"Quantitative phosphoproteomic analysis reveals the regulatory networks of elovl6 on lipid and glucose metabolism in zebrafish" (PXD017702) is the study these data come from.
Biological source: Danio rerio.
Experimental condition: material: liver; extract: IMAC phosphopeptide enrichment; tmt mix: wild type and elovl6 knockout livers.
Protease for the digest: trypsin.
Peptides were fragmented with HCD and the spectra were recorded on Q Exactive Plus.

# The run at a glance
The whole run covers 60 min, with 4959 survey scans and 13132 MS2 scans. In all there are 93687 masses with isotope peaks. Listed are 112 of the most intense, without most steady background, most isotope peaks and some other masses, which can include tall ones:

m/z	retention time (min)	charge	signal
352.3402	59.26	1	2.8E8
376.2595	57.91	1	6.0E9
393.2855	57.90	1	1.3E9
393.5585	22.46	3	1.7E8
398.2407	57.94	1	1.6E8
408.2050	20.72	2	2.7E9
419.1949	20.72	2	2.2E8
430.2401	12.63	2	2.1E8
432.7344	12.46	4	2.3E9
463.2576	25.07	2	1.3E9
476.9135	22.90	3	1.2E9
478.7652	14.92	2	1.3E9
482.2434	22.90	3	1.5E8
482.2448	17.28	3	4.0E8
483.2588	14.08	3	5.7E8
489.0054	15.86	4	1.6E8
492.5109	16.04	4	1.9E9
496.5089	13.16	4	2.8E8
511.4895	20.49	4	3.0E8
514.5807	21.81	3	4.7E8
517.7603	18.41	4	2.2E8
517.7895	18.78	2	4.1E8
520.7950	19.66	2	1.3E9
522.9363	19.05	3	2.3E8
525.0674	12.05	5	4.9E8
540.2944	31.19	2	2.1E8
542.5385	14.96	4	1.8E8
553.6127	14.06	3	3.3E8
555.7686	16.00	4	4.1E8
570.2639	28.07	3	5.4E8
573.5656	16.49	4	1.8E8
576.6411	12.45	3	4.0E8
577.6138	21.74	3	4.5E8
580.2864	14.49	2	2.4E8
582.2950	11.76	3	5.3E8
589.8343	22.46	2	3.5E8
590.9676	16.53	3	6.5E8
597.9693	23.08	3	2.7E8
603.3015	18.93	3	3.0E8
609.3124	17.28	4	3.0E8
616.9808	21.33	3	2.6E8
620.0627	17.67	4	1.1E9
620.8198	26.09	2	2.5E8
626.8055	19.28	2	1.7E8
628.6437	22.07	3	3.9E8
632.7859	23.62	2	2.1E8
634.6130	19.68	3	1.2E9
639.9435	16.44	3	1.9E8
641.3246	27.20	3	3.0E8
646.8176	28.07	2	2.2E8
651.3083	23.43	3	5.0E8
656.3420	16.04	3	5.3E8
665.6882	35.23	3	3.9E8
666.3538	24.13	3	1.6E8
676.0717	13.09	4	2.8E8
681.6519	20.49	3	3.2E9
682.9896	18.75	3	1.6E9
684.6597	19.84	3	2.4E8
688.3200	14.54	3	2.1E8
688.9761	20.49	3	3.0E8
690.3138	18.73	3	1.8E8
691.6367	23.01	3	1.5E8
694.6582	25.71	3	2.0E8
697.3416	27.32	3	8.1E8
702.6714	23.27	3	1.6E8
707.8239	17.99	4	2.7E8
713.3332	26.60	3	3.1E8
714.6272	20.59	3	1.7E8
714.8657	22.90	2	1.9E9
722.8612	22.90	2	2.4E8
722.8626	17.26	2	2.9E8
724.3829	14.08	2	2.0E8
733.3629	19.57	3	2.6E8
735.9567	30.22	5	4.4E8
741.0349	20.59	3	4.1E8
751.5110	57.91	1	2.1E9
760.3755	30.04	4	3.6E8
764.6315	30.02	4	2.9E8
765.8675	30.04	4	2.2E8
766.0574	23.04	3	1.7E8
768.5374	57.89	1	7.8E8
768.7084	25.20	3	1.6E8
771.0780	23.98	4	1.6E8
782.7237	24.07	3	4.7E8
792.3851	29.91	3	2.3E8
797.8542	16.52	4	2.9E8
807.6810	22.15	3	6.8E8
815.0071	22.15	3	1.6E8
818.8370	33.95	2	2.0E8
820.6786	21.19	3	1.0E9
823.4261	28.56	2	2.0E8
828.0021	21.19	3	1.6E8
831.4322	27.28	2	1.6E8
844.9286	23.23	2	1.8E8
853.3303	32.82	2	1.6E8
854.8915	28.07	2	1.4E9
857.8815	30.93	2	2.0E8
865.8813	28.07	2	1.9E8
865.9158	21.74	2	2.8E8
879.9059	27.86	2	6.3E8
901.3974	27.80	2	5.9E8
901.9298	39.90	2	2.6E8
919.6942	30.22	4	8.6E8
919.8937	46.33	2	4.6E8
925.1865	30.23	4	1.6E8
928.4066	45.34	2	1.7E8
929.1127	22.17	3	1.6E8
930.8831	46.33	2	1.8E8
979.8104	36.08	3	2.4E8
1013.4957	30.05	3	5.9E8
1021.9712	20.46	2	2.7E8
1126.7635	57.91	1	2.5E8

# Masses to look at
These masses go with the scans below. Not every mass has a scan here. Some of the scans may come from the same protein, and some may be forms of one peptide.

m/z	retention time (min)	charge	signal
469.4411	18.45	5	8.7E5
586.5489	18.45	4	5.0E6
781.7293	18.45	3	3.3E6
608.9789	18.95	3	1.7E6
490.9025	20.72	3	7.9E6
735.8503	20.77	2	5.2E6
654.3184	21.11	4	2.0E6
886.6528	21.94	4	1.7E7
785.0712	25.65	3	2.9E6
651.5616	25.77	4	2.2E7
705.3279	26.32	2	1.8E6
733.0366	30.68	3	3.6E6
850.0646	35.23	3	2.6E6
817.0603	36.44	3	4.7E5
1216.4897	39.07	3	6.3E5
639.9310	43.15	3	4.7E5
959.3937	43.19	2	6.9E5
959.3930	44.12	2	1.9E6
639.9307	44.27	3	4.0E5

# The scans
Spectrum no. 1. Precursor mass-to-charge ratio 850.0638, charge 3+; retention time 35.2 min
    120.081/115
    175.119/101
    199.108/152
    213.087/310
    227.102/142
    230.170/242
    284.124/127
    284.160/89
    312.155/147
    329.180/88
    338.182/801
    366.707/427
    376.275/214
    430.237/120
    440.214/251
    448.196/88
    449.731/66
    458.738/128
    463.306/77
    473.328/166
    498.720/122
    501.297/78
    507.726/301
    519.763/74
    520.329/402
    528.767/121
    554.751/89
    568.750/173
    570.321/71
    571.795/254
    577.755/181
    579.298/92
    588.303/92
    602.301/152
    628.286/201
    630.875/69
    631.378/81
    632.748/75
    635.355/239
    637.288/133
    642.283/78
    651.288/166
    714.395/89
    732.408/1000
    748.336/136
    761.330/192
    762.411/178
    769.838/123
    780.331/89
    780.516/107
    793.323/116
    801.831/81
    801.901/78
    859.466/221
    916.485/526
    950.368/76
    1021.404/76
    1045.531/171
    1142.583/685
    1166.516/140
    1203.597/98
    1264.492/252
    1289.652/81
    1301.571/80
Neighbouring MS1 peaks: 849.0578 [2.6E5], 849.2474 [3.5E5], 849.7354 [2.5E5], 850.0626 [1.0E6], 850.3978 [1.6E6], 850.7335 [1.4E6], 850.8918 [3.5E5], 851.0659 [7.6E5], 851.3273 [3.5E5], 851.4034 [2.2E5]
What each peak is:
intact tag	230.170
internal-PDV	312.155
y5++	366.707
y1	376.275
internal-PDVQ	440.214
y2	463.306
y3	520.329
y4	635.355
y5-H2O	714.395
y5	732.408
b6	950.368
b7	1021.404
b9-H3PO4	1166.516
b9	1264.492
Rank 1: (tmt)-SS(ph)SYSEANEPDVQIPN(deam)GSK(tmt) - more likely than not, 75%

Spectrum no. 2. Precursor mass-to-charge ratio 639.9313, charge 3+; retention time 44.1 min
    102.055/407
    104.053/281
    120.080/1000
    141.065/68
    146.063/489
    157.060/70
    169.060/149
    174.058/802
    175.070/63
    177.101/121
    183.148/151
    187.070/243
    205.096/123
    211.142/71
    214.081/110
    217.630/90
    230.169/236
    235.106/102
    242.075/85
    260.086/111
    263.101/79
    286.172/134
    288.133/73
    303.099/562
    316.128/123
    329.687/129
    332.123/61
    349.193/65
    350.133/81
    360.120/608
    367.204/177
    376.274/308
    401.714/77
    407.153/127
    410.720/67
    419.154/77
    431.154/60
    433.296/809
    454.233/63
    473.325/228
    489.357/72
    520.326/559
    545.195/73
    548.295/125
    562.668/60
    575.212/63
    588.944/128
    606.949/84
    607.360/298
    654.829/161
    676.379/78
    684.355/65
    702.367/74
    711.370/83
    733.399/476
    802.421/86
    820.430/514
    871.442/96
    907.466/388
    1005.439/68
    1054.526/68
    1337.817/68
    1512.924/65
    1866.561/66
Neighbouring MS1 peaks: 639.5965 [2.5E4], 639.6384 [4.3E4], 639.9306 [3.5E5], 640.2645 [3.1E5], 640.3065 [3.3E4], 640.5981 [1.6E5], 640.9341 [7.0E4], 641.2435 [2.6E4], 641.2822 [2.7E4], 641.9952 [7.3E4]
What each peak is:
imm(E)	102.055
imm(M)	104.053
imm(F)	120.080
a1	146.063
internal-SS-H2O	157.060
internal-EG-H2O	169.060
b1	174.058
internal-SS	175.070
internal-GF-CO	177.101
internal-EG	187.070
internal-GF	205.096
intact tag	230.169
internal-FS	235.106
internal-GSD-H2O	242.075
internal-GSD	260.086
internal-DF	263.101
b2	303.099
a3	332.123
internal-SDF	350.133
b3	360.120
y6-H3PO4++	367.204
y1	376.274
internal-FGSD	407.153
y7-H3PO4++	410.720
y2	433.296
y8-H3PO4++	454.233
y3	520.326
y4	607.360
y5-H3PO4	676.379
y6-H3PO4	733.399
y7-H3PO4	820.430
y8-H3PO4	907.466
y8	1005.439
y9-H3PO4	1054.526
Rank 1: (ac)-MEGFGSDFSSGS(ph)SSGK(tmt) - almost certain, 98%

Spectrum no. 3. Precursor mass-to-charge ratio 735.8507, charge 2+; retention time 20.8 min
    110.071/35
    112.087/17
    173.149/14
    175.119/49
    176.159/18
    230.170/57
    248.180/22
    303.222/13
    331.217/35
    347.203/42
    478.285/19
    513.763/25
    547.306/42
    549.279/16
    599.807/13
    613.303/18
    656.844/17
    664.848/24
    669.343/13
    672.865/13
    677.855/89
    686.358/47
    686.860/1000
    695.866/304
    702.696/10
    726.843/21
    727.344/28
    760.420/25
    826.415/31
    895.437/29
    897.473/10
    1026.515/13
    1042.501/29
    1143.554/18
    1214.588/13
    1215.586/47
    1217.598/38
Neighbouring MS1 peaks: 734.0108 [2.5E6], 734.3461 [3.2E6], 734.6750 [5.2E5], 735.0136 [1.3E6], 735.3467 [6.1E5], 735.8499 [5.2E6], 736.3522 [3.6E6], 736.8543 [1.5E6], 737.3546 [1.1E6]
What each peak is:
imm(H)	110.071
imm(R-NH3)	112.087
y1	175.119
intact tag	230.170
a1	303.222
b1	331.217
y3	347.203
b2	478.285
b7-H3PO4++	513.763
b3-H3PO4	547.306
b8-H3PO4++	549.279
b9-H3PO4++	599.807
y5	613.303
p-H3PO4++	686.860
p-H2O++	726.843
y6	727.344
b5-H3PO4	760.420
y7	826.415
y8-H3PO4	895.437
b6-H3PO4	897.473
b7-H3PO4	1026.515
y9-H3PO4	1042.501
Rank 1: (tmt)-TFS(ph)VNHEATR - almost certain, 99%

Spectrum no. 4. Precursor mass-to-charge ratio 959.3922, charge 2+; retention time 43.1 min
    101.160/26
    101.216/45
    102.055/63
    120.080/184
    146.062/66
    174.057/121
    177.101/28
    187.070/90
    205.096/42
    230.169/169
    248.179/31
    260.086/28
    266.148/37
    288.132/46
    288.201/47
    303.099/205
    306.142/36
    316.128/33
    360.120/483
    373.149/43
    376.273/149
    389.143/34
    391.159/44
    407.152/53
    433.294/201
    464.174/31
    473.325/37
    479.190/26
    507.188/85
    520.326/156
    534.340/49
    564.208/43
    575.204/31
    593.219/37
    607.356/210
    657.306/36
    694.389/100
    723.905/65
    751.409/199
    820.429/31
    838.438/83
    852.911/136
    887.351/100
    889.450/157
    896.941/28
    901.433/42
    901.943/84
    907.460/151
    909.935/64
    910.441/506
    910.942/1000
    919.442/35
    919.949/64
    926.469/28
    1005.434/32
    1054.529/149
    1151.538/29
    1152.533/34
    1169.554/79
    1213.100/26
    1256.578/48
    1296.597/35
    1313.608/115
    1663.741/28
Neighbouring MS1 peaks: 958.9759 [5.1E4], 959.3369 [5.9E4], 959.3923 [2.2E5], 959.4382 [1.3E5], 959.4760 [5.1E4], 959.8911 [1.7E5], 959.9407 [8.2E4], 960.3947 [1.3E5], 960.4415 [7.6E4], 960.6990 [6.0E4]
The same neutral mass as scan 2, in a different charge state. A modification may sit on another residue here, which would move the fragments between the two sites. Recurring here: scan 2's b1, b2, b3, y1, y2, y3, y4 and y8.
What each peak is:
imm(E)	102.055
imm(F)	120.080
a1	146.062
b1	174.057
internal-GF-CO	177.101
internal-EG	187.070
internal-GF	205.096
intact tag	230.169
internal-GSD	260.086
b2	303.099
b3	360.120
y1	376.273
internal-EGFG	391.159
internal-FGSD	407.152
y2	433.294
a4	479.190
b4	507.188
y3	520.326
b5	564.208
y4	607.356
y12-H3PO4++	657.306
y5	694.389
y6	751.409
y7-H2O	820.429
y7	838.438
y8-H3PO4	907.460
y8	1005.434
y9-H3PO4	1054.529
y10-H3PO4	1169.554
y11-H3PO4	1256.578
y12-H3PO4	1313.608
Rank 1: (ac)-MEGFGSDFS(ph)SGSSSGK(tmt) - highly likely, 95%

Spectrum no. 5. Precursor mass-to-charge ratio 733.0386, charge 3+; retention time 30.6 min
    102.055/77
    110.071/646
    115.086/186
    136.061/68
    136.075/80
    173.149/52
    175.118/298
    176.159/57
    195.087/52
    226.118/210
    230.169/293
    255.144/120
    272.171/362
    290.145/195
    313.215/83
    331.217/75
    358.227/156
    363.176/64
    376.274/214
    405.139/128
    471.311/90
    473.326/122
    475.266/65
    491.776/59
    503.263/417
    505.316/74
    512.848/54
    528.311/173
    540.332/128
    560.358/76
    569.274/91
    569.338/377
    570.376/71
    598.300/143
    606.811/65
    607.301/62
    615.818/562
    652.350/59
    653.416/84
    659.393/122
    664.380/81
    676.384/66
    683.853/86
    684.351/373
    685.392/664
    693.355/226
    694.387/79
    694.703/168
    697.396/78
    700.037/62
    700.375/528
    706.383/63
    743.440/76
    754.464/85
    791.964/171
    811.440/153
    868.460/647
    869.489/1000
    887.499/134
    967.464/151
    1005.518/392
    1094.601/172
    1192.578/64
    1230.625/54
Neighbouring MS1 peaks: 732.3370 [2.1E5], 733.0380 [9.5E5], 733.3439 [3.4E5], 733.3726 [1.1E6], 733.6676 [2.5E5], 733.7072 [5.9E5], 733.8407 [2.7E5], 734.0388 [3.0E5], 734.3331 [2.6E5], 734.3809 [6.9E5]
What each peak is:
imm(H)	110.071
y1	175.118
internal-HG	195.087
internal-PQ	226.118
intact tag	230.169
y2-NH3	255.144
y2	272.171
b1	358.227
internal-PQH	363.176
b2	471.311
y9++	503.263
b3-H3PO4	540.332
y5	569.338
y11-H2O++	606.811
y11-NH3++	607.301
y11++	615.818
b4-H3PO4	653.416
y6	697.396
p-H3PO4+++	700.375
b5-H3PO4	754.464
y7	811.440
y8	868.460
b6-H3PO4	869.489
b6	967.464
y9	1005.518
b8-H3PO4	1094.601
b8	1192.578
y11	1230.625
Rank 1: (tmt)-QLS(ph)LTDPQHGNQPTVPR - highly likely, 95%

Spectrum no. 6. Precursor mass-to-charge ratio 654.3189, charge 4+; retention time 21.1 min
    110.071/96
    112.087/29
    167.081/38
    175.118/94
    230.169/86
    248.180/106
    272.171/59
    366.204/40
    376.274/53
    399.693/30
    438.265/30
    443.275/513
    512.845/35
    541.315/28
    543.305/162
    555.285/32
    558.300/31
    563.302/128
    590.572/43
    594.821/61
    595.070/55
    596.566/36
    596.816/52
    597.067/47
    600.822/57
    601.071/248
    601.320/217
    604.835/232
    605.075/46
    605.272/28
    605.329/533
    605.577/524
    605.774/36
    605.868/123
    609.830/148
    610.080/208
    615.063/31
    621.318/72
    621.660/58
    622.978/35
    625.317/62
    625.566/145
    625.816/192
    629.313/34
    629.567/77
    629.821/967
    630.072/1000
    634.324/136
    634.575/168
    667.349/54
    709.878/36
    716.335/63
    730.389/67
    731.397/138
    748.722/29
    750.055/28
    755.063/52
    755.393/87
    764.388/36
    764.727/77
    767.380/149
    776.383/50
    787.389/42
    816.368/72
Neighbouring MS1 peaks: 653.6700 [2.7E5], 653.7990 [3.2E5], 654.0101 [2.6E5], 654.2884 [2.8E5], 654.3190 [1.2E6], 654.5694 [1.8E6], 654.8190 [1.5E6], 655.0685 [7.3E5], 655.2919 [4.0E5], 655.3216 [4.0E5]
What each peak is: no ion series assigned
Rank 1: no reliable match

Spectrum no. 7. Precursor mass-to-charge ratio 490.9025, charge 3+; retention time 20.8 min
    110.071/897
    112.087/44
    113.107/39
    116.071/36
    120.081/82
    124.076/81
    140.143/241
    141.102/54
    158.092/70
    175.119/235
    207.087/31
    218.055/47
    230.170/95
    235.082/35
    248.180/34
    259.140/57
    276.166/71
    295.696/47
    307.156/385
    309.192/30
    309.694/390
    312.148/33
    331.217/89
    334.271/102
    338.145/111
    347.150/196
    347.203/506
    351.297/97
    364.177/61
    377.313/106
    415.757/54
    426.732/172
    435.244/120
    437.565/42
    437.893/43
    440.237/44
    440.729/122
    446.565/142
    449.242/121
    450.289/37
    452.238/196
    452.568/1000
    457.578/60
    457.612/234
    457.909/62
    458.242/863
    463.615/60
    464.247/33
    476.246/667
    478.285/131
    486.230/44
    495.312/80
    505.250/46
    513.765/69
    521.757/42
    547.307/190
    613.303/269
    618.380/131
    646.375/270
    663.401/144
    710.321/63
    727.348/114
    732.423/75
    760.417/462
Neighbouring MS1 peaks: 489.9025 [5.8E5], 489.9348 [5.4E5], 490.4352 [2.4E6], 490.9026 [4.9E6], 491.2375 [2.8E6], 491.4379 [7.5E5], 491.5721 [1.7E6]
The same neutral mass as scan 3, in a different charge state and at about the same time. Recurring here: that scan's b1, b2, y1, y3, y5 and y6.
What each peak is:
imm(H)	110.071
imm(R-NH3)	112.087
imm(F)	120.081
y1-NH3	158.092
y1	175.119
intact tag	230.170
y2-NH3	259.140
y2	276.166
y5++	307.156
b1	331.217
internal-HEA	338.145
y3	347.203
y6++	364.177
b6-H3PO4++	449.242
a2	450.289
p-H3PO4+++	458.242
y4	476.246
b2	478.285
b7-H3PO4++	513.765
y9-H3PO4++	521.757
b3-H3PO4	547.307
y5	613.303
b4-H3PO4	646.375
y6-NH3	710.321
y6	727.348
b5-H3PO4	760.417
Rank 1: (tmt)-TFS(ph)VNHEATR - almost certain, 99%

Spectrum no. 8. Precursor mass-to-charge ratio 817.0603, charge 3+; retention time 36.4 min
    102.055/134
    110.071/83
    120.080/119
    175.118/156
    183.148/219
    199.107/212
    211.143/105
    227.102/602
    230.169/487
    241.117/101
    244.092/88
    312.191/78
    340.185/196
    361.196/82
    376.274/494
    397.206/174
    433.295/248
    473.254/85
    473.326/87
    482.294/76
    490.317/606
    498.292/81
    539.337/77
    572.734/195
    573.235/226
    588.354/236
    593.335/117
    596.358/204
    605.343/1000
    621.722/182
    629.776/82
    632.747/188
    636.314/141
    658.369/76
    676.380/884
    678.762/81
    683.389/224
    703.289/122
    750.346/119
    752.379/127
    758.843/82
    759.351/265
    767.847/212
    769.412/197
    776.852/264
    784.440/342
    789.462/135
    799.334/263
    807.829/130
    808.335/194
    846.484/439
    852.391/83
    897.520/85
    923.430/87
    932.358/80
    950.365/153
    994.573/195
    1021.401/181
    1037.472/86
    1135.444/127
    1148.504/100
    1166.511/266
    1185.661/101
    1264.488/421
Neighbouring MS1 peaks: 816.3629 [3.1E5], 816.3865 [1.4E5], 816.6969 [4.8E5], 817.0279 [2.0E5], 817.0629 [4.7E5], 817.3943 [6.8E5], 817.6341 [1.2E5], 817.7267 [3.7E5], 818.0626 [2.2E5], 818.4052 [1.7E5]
What each peak is:
imm(E)	102.055
internal-EP-CO	199.107
internal-EP	227.102
intact tag	230.169
internal-NE	244.092
internal-PEL	340.185
y1	376.274
internal-PELG	397.206
y2	433.295
b3-H3PO4	473.254
y3	490.317
y10++	593.335
y4	605.343
b4-H3PO4	636.314
y5	676.380
y6	789.462
y7	846.484
b6-H3PO4	852.391
b7-H3PO4	923.430
b6-H2O	932.358
b6	950.365
b7	1021.401
b8-H3PO4	1037.472
b8	1135.444
b9-H3PO4	1166.511
y10	1185.661
b9	1264.488
Rank 1: (tmt)-SSS(ph)YSEANEPELGLAN(deam)GGK(tmt) - highly likely, 90%

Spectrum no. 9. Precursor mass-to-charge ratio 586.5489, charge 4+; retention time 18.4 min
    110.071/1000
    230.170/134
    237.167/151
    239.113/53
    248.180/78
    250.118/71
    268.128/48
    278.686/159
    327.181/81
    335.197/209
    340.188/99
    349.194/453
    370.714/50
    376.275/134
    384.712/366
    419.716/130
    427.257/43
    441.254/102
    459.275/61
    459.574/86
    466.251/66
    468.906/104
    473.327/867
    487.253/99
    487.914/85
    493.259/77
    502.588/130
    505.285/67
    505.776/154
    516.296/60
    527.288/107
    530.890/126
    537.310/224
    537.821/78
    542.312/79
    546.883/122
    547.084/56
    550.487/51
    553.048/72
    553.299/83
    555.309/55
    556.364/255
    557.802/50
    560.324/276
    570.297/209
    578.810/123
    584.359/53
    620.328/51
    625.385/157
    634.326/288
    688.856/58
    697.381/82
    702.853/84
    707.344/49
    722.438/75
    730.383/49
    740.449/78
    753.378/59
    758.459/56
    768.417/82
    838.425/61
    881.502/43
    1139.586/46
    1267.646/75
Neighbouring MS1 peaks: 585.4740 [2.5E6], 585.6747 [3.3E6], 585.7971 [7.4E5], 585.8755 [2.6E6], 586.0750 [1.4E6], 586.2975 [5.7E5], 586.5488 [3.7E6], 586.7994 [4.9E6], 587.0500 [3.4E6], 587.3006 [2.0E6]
What each peak is:
imm(H)	110.071
intact tag	230.170
y2++	237.167
internal-TH	239.113
y3-H3PO4++	278.686
b4-H2O++	340.188
b4++	349.194
y1	376.275
b5++	384.712
y5++	419.716
b6++	441.254
b2	459.275
b10+++	468.906
y2	473.327
b11+++	502.588
b7++	505.776
b3-H2O	542.312
y3-H3PO4	556.364
b3	560.324
b8++	570.297
b9++	634.326
b4	697.381
b10++	702.853
y5-H3PO4	740.449
b11++	753.378
b5	768.417
y5	838.425
b6	881.502
b8	1139.586
b9	1267.646
Rank 1: (tmt)-QTTHAIEEQHTPST(ph)PK(tmt) - almost certain, 98%

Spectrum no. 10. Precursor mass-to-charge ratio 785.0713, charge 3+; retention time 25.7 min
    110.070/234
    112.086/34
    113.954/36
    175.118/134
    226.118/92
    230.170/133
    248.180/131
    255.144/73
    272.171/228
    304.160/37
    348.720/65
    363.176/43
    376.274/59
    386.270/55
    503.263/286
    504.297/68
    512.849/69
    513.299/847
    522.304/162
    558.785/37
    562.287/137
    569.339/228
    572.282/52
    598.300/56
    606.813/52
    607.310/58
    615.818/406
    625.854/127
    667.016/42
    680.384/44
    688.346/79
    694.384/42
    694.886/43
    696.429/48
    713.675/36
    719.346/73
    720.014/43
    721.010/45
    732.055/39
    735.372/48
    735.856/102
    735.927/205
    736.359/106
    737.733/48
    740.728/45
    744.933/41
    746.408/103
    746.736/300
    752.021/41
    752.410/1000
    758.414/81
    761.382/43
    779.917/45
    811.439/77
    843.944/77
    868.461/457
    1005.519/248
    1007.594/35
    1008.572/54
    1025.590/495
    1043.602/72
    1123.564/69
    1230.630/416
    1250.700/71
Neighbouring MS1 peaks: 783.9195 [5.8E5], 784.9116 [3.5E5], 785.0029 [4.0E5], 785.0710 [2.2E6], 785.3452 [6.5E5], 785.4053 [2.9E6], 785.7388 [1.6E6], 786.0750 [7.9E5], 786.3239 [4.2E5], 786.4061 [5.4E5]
Relative to scan 5, this peptide measures about 156.10 Da heavier. Shared peaks include that scan's y2, y5, y7, y8, y9, y9++, y11 and y11++. Shifted by that mass: that scan's b6 to 1123.564 (b7 here).
What each peak is:
imm(H)	110.070
imm(R-NH3)	112.086
y1	175.118
internal-PQ	226.118
intact tag	230.170
y2-NH3	255.144
y2	272.171
b4-H3PO4++	348.720
internal-PQH	363.176
b1	386.270
y9++	503.263
b7-H3PO4++	513.299
y10-NH3++	558.785
b7++	562.287
y5	569.339
y11-H2O++	606.813
y11-NH3++	607.310
y11++	615.818
b9-H3PO4++	625.854
b10-H3PO4++	694.384
b10-H3PO4++ isotope	694.886
b4-H3PO4	696.429
p-H3PO4+++	752.410
b12-H3PO4++	779.917
y7	811.439
b13-H3PO4++	843.944
y8	868.461
y9	1005.519
b7-H3PO4	1025.590
b7	1123.564
y11	1230.630
b9-H3PO4	1250.700
Rank 1: (tmt)-RQLS(ph)LTDPQHGNQPTVPR - almost certain, 98%

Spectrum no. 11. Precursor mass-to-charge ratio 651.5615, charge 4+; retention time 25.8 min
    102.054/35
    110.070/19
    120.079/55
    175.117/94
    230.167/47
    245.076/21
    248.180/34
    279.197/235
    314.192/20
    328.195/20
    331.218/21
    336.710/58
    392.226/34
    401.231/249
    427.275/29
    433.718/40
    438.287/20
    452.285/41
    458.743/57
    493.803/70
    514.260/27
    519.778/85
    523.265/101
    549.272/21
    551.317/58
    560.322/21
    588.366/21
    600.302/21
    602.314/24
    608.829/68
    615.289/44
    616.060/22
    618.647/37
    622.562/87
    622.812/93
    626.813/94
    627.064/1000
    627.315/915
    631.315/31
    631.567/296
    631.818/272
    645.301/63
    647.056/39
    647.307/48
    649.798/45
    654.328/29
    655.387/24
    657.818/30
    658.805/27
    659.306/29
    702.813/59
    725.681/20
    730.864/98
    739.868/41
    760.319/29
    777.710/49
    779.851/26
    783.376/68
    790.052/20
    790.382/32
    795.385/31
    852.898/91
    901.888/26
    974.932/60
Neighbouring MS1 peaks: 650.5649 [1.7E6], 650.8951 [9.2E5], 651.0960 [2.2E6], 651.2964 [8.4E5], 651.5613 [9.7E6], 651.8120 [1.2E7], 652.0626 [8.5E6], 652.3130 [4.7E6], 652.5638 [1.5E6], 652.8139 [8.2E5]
What each peak is:
imm(E)	102.054
y1	175.117
intact tag	230.167
internal-DE	245.076
y4++	279.197
y2-NH3	314.192
y5-NH3++	328.195
b1	331.218
y5++	336.710
y6-H2O++	392.226
y6++	401.231
y3-NH3	427.275
b4++	452.285
y7++	458.743
b5-H3PO4++	493.803
y8-H2O++	514.260
y8++	523.265
b6-H3PO4++	551.317
b6++	600.302
b7-H3PO4++	608.829
p-H3PO4++++	627.064
p-H3PO4++++ isotope	627.315
y10++	645.301
p-H2O++++	647.056
p-NH3++++	647.307
y5-NH3	655.387
b7++	657.818
y11++	702.813
b9-H3PO4++	730.864
y12++	760.319
b9++	779.851
b10-H3PO4++	795.385
b11-H3PO4++	852.898
b11++	901.888
b13-H3PO4++	974.932
Rank 1: (tmt)-TSQK(tmt)T(ph)DDEDEDEDLLRR - about even, 55%; (tmt)-T(ph)SQK(tmt)TDDEDEDEDLLRR - less likely, 25%; (tmt)-TS(ph)QK(tmt)TDDEDEDEDLLRR - less likely, 15%
The site of the modification is ambiguous.

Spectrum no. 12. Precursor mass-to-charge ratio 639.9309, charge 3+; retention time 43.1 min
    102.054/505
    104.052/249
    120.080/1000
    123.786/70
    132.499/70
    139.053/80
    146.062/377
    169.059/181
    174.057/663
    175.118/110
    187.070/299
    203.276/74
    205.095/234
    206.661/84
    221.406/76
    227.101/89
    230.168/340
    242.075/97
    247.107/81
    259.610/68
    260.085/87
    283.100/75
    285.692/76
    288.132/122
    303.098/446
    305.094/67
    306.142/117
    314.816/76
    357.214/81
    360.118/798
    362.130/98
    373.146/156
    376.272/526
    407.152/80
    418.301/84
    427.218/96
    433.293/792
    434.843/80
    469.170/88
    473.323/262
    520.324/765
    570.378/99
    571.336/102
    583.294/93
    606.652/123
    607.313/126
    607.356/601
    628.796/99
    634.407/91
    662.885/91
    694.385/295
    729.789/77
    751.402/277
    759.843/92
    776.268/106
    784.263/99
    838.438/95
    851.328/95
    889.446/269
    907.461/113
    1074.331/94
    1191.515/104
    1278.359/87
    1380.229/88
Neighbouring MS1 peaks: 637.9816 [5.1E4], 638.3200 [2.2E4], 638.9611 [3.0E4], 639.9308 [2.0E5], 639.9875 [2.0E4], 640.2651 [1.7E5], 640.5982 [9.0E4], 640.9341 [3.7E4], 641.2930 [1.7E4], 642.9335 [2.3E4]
The same neutral mass as scan 4, in a different charge state and at about the same time. Shared peaks include that scan's b3, y1, y2, y3, y4, y5, y6 and y7.
What each peak is:
imm(E)	102.054
imm(M)	104.052
imm(F)	120.080
a1	146.062
internal-EG-H2O	169.059
b1	174.057
internal-EG	187.070
internal-GF	205.095
intact tag	230.168
internal-GSD-H2O	242.075
internal-GSD	260.085
b2	303.098
b3	360.118
y1	376.272
internal-FGSD	407.152
y2	433.293
y3	520.324
y4	607.356
y11-H3PO4++	628.796
y5	694.385
y6	751.402
y7	838.438
y8-H3PO4	907.461
Rank 1: (ac)-MEGFGSDFS(ph)SGSSSGK(tmt) - about even, 60%; (ac)-MEGFGS(ph)DFSSGSSSGK(tmt) - less likely, 35%
The site of the modification is ambiguous.

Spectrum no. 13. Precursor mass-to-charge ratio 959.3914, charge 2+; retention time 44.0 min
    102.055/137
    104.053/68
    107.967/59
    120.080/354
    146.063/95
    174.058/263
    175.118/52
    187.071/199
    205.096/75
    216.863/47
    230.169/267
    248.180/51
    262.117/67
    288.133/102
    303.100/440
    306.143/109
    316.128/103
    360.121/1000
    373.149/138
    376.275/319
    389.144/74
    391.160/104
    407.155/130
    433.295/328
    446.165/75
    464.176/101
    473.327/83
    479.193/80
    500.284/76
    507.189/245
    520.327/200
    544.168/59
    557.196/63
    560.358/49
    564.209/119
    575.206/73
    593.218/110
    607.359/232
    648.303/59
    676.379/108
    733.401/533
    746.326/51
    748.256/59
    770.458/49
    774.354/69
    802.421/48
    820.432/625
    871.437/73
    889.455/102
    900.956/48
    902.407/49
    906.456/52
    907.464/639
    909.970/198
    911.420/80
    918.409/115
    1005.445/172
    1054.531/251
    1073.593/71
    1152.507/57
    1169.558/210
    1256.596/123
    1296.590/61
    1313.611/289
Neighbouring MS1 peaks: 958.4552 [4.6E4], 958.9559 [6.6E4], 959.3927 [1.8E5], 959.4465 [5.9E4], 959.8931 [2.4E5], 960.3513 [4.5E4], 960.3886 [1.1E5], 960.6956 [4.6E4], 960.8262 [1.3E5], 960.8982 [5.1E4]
Same precursor as scan 4. A modification may sit on another residue here, which would move the fragments between the two sites. Shared peaks include scan 4's b3, b4, b5, y1, y2, y3, y4 and y8.
What each peak is:
imm(E)	102.055
imm(M)	104.053
imm(F)	120.080
a1	146.063
b1	174.058
internal-EG	187.071
internal-GF	205.096
intact tag	230.169
internal-GFG	262.117
b2	303.100
b3	360.121
y1	376.275
internal-EGFG	391.160
internal-FGSD	407.155
y2	433.295
a4	479.193
b4	507.189
y3	520.327
b5	564.209
y4	607.359
y5-H3PO4	676.379
y6-H3PO4	733.401
b7-H2O	748.256
y5	774.354
y7-H3PO4	820.432
y8-H3PO4	907.464
y7	918.409
y8	1005.445
y9-H3PO4	1054.531
y9	1152.507
y10-H3PO4	1169.558
y11-H3PO4	1256.596
y12-H3PO4	1313.611
Rank 1: (ac)-MEGFGSDFSSGS(ph)SSGK(tmt) - almost certain, 98%

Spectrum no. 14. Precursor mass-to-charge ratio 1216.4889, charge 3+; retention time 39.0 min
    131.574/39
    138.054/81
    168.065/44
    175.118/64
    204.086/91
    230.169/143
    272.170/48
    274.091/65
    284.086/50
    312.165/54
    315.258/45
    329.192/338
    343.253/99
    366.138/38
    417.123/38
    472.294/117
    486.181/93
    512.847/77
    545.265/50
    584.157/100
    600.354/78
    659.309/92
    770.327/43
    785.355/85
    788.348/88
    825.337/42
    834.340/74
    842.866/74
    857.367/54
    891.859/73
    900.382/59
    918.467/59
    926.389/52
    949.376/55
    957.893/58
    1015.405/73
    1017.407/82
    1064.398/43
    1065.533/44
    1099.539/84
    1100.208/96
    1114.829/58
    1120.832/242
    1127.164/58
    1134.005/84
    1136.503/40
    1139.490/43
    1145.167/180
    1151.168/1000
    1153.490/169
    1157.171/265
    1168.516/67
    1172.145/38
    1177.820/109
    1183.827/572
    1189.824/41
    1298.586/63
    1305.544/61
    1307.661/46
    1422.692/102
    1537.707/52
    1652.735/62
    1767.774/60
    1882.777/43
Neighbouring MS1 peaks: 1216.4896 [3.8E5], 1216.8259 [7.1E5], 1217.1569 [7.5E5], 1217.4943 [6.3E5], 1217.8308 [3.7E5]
What each peak is:
y1	175.118
intact tag	230.169
y2	272.170
y3-NH3	312.165
a1	315.258
y3	329.192
b1	343.253
b2	472.294
y5	545.265
b3	600.354
y6	659.309
y7	788.348
y14-H3PO4++	834.340
y8-H3PO4	857.367
y15-H3PO4++	891.859
b7	918.467
y16-H3PO4++	949.376
y9-H3PO4	1017.407
y18-H3PO4++	1064.398
b8	1065.533
b18++	1134.005
b19-H3PO4++	1168.516
p-H3PO4+++	1183.827
b10	1307.661
b11	1422.692
b12	1537.707
b13	1652.735
b14	1767.774
b15	1882.777
Rank 1: (tmt)-LEQGSSSFLEDDDDDEVRS(ph)VC(cam)S(ph)ENSEGPR - almost certain, 99%

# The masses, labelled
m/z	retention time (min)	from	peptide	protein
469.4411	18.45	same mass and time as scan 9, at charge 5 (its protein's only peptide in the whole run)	(tmt)-QTTHAIEEQHTPST(ph)PK(tmt)	esyt1b (rests on one peptide)
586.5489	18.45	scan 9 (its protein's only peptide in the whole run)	(tmt)-QTTHAIEEQHTPST(ph)PK(tmt)	esyt1b (rests on one peptide)
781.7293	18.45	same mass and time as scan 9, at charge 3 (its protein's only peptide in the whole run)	(tmt)-QTTHAIEEQHTPST(ph)PK(tmt)	esyt1b (rests on one peptide)
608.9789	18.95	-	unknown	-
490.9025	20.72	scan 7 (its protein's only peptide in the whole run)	(tmt)-TFS(ph)VNHEATR	pkp2 (rests on one peptide)
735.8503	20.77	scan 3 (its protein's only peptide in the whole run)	(tmt)-TFS(ph)VNHEATR	pkp2 (rests on one peptide)
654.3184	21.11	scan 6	unknown	-
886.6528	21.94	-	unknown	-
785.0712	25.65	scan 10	(tmt)-RQLS(ph)LTDPQHGNQPTVPR	dab2ipb
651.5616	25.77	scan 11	(tmt)-TSQK(tmt)T(ph)DDEDEDEDLLRR (site uncertain)	utp18
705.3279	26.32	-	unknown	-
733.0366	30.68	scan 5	(tmt)-QLS(ph)LTDPQHGNQPTVPR	dab2ipb
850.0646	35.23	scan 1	(tmt)-SS(ph)SYSEANEPDVQIPN(deam)GSK(tmt) (uncertain)	a variant or close relative of dab2ipb, if the peptide is right
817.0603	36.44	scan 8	(tmt)-SSS(ph)YSEANEPELGLAN(deam)GGK(tmt)	dab2ipb
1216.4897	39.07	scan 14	(tmt)-LEQGSSSFLEDDDDDEVRS(ph)VC(cam)S(ph)ENSEGPR	utp18
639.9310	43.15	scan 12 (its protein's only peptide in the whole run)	(ac)-MEGFGSDFS(ph)SGSSSGK(tmt) (site uncertain)	timm13 (rests on one peptide)
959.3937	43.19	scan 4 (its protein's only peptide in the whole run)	(ac)-MEGFGSDFS(ph)SGSSSGK(tmt)	timm13 (rests on one peptide)
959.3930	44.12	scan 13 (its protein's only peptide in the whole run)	(ac)-MEGFGSDFSSGS(ph)SSGK(tmt)	timm13 (rests on one peptide)
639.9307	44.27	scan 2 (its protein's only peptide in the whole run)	(ac)-MEGFGSDFSSGS(ph)SSGK(tmt)	timm13 (rests on one peptide)

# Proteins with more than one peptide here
- Scans 5, 8 and 10: 3 peptides of DAB2 interacting protein b isoform X1 (dab2ipb, A5PF31). These scans cover residues 725-743 and 891-908 of its 1180 residues. Scan 1 may belong here too.
- Scans 11 and 14: 2 peptides of U3 small nucleolar RNA-associated protein 18 homolog isoform X1 (utp18, A0AC58HZ24). These scans cover residues 56-84 and 154-170 of its 506 residues.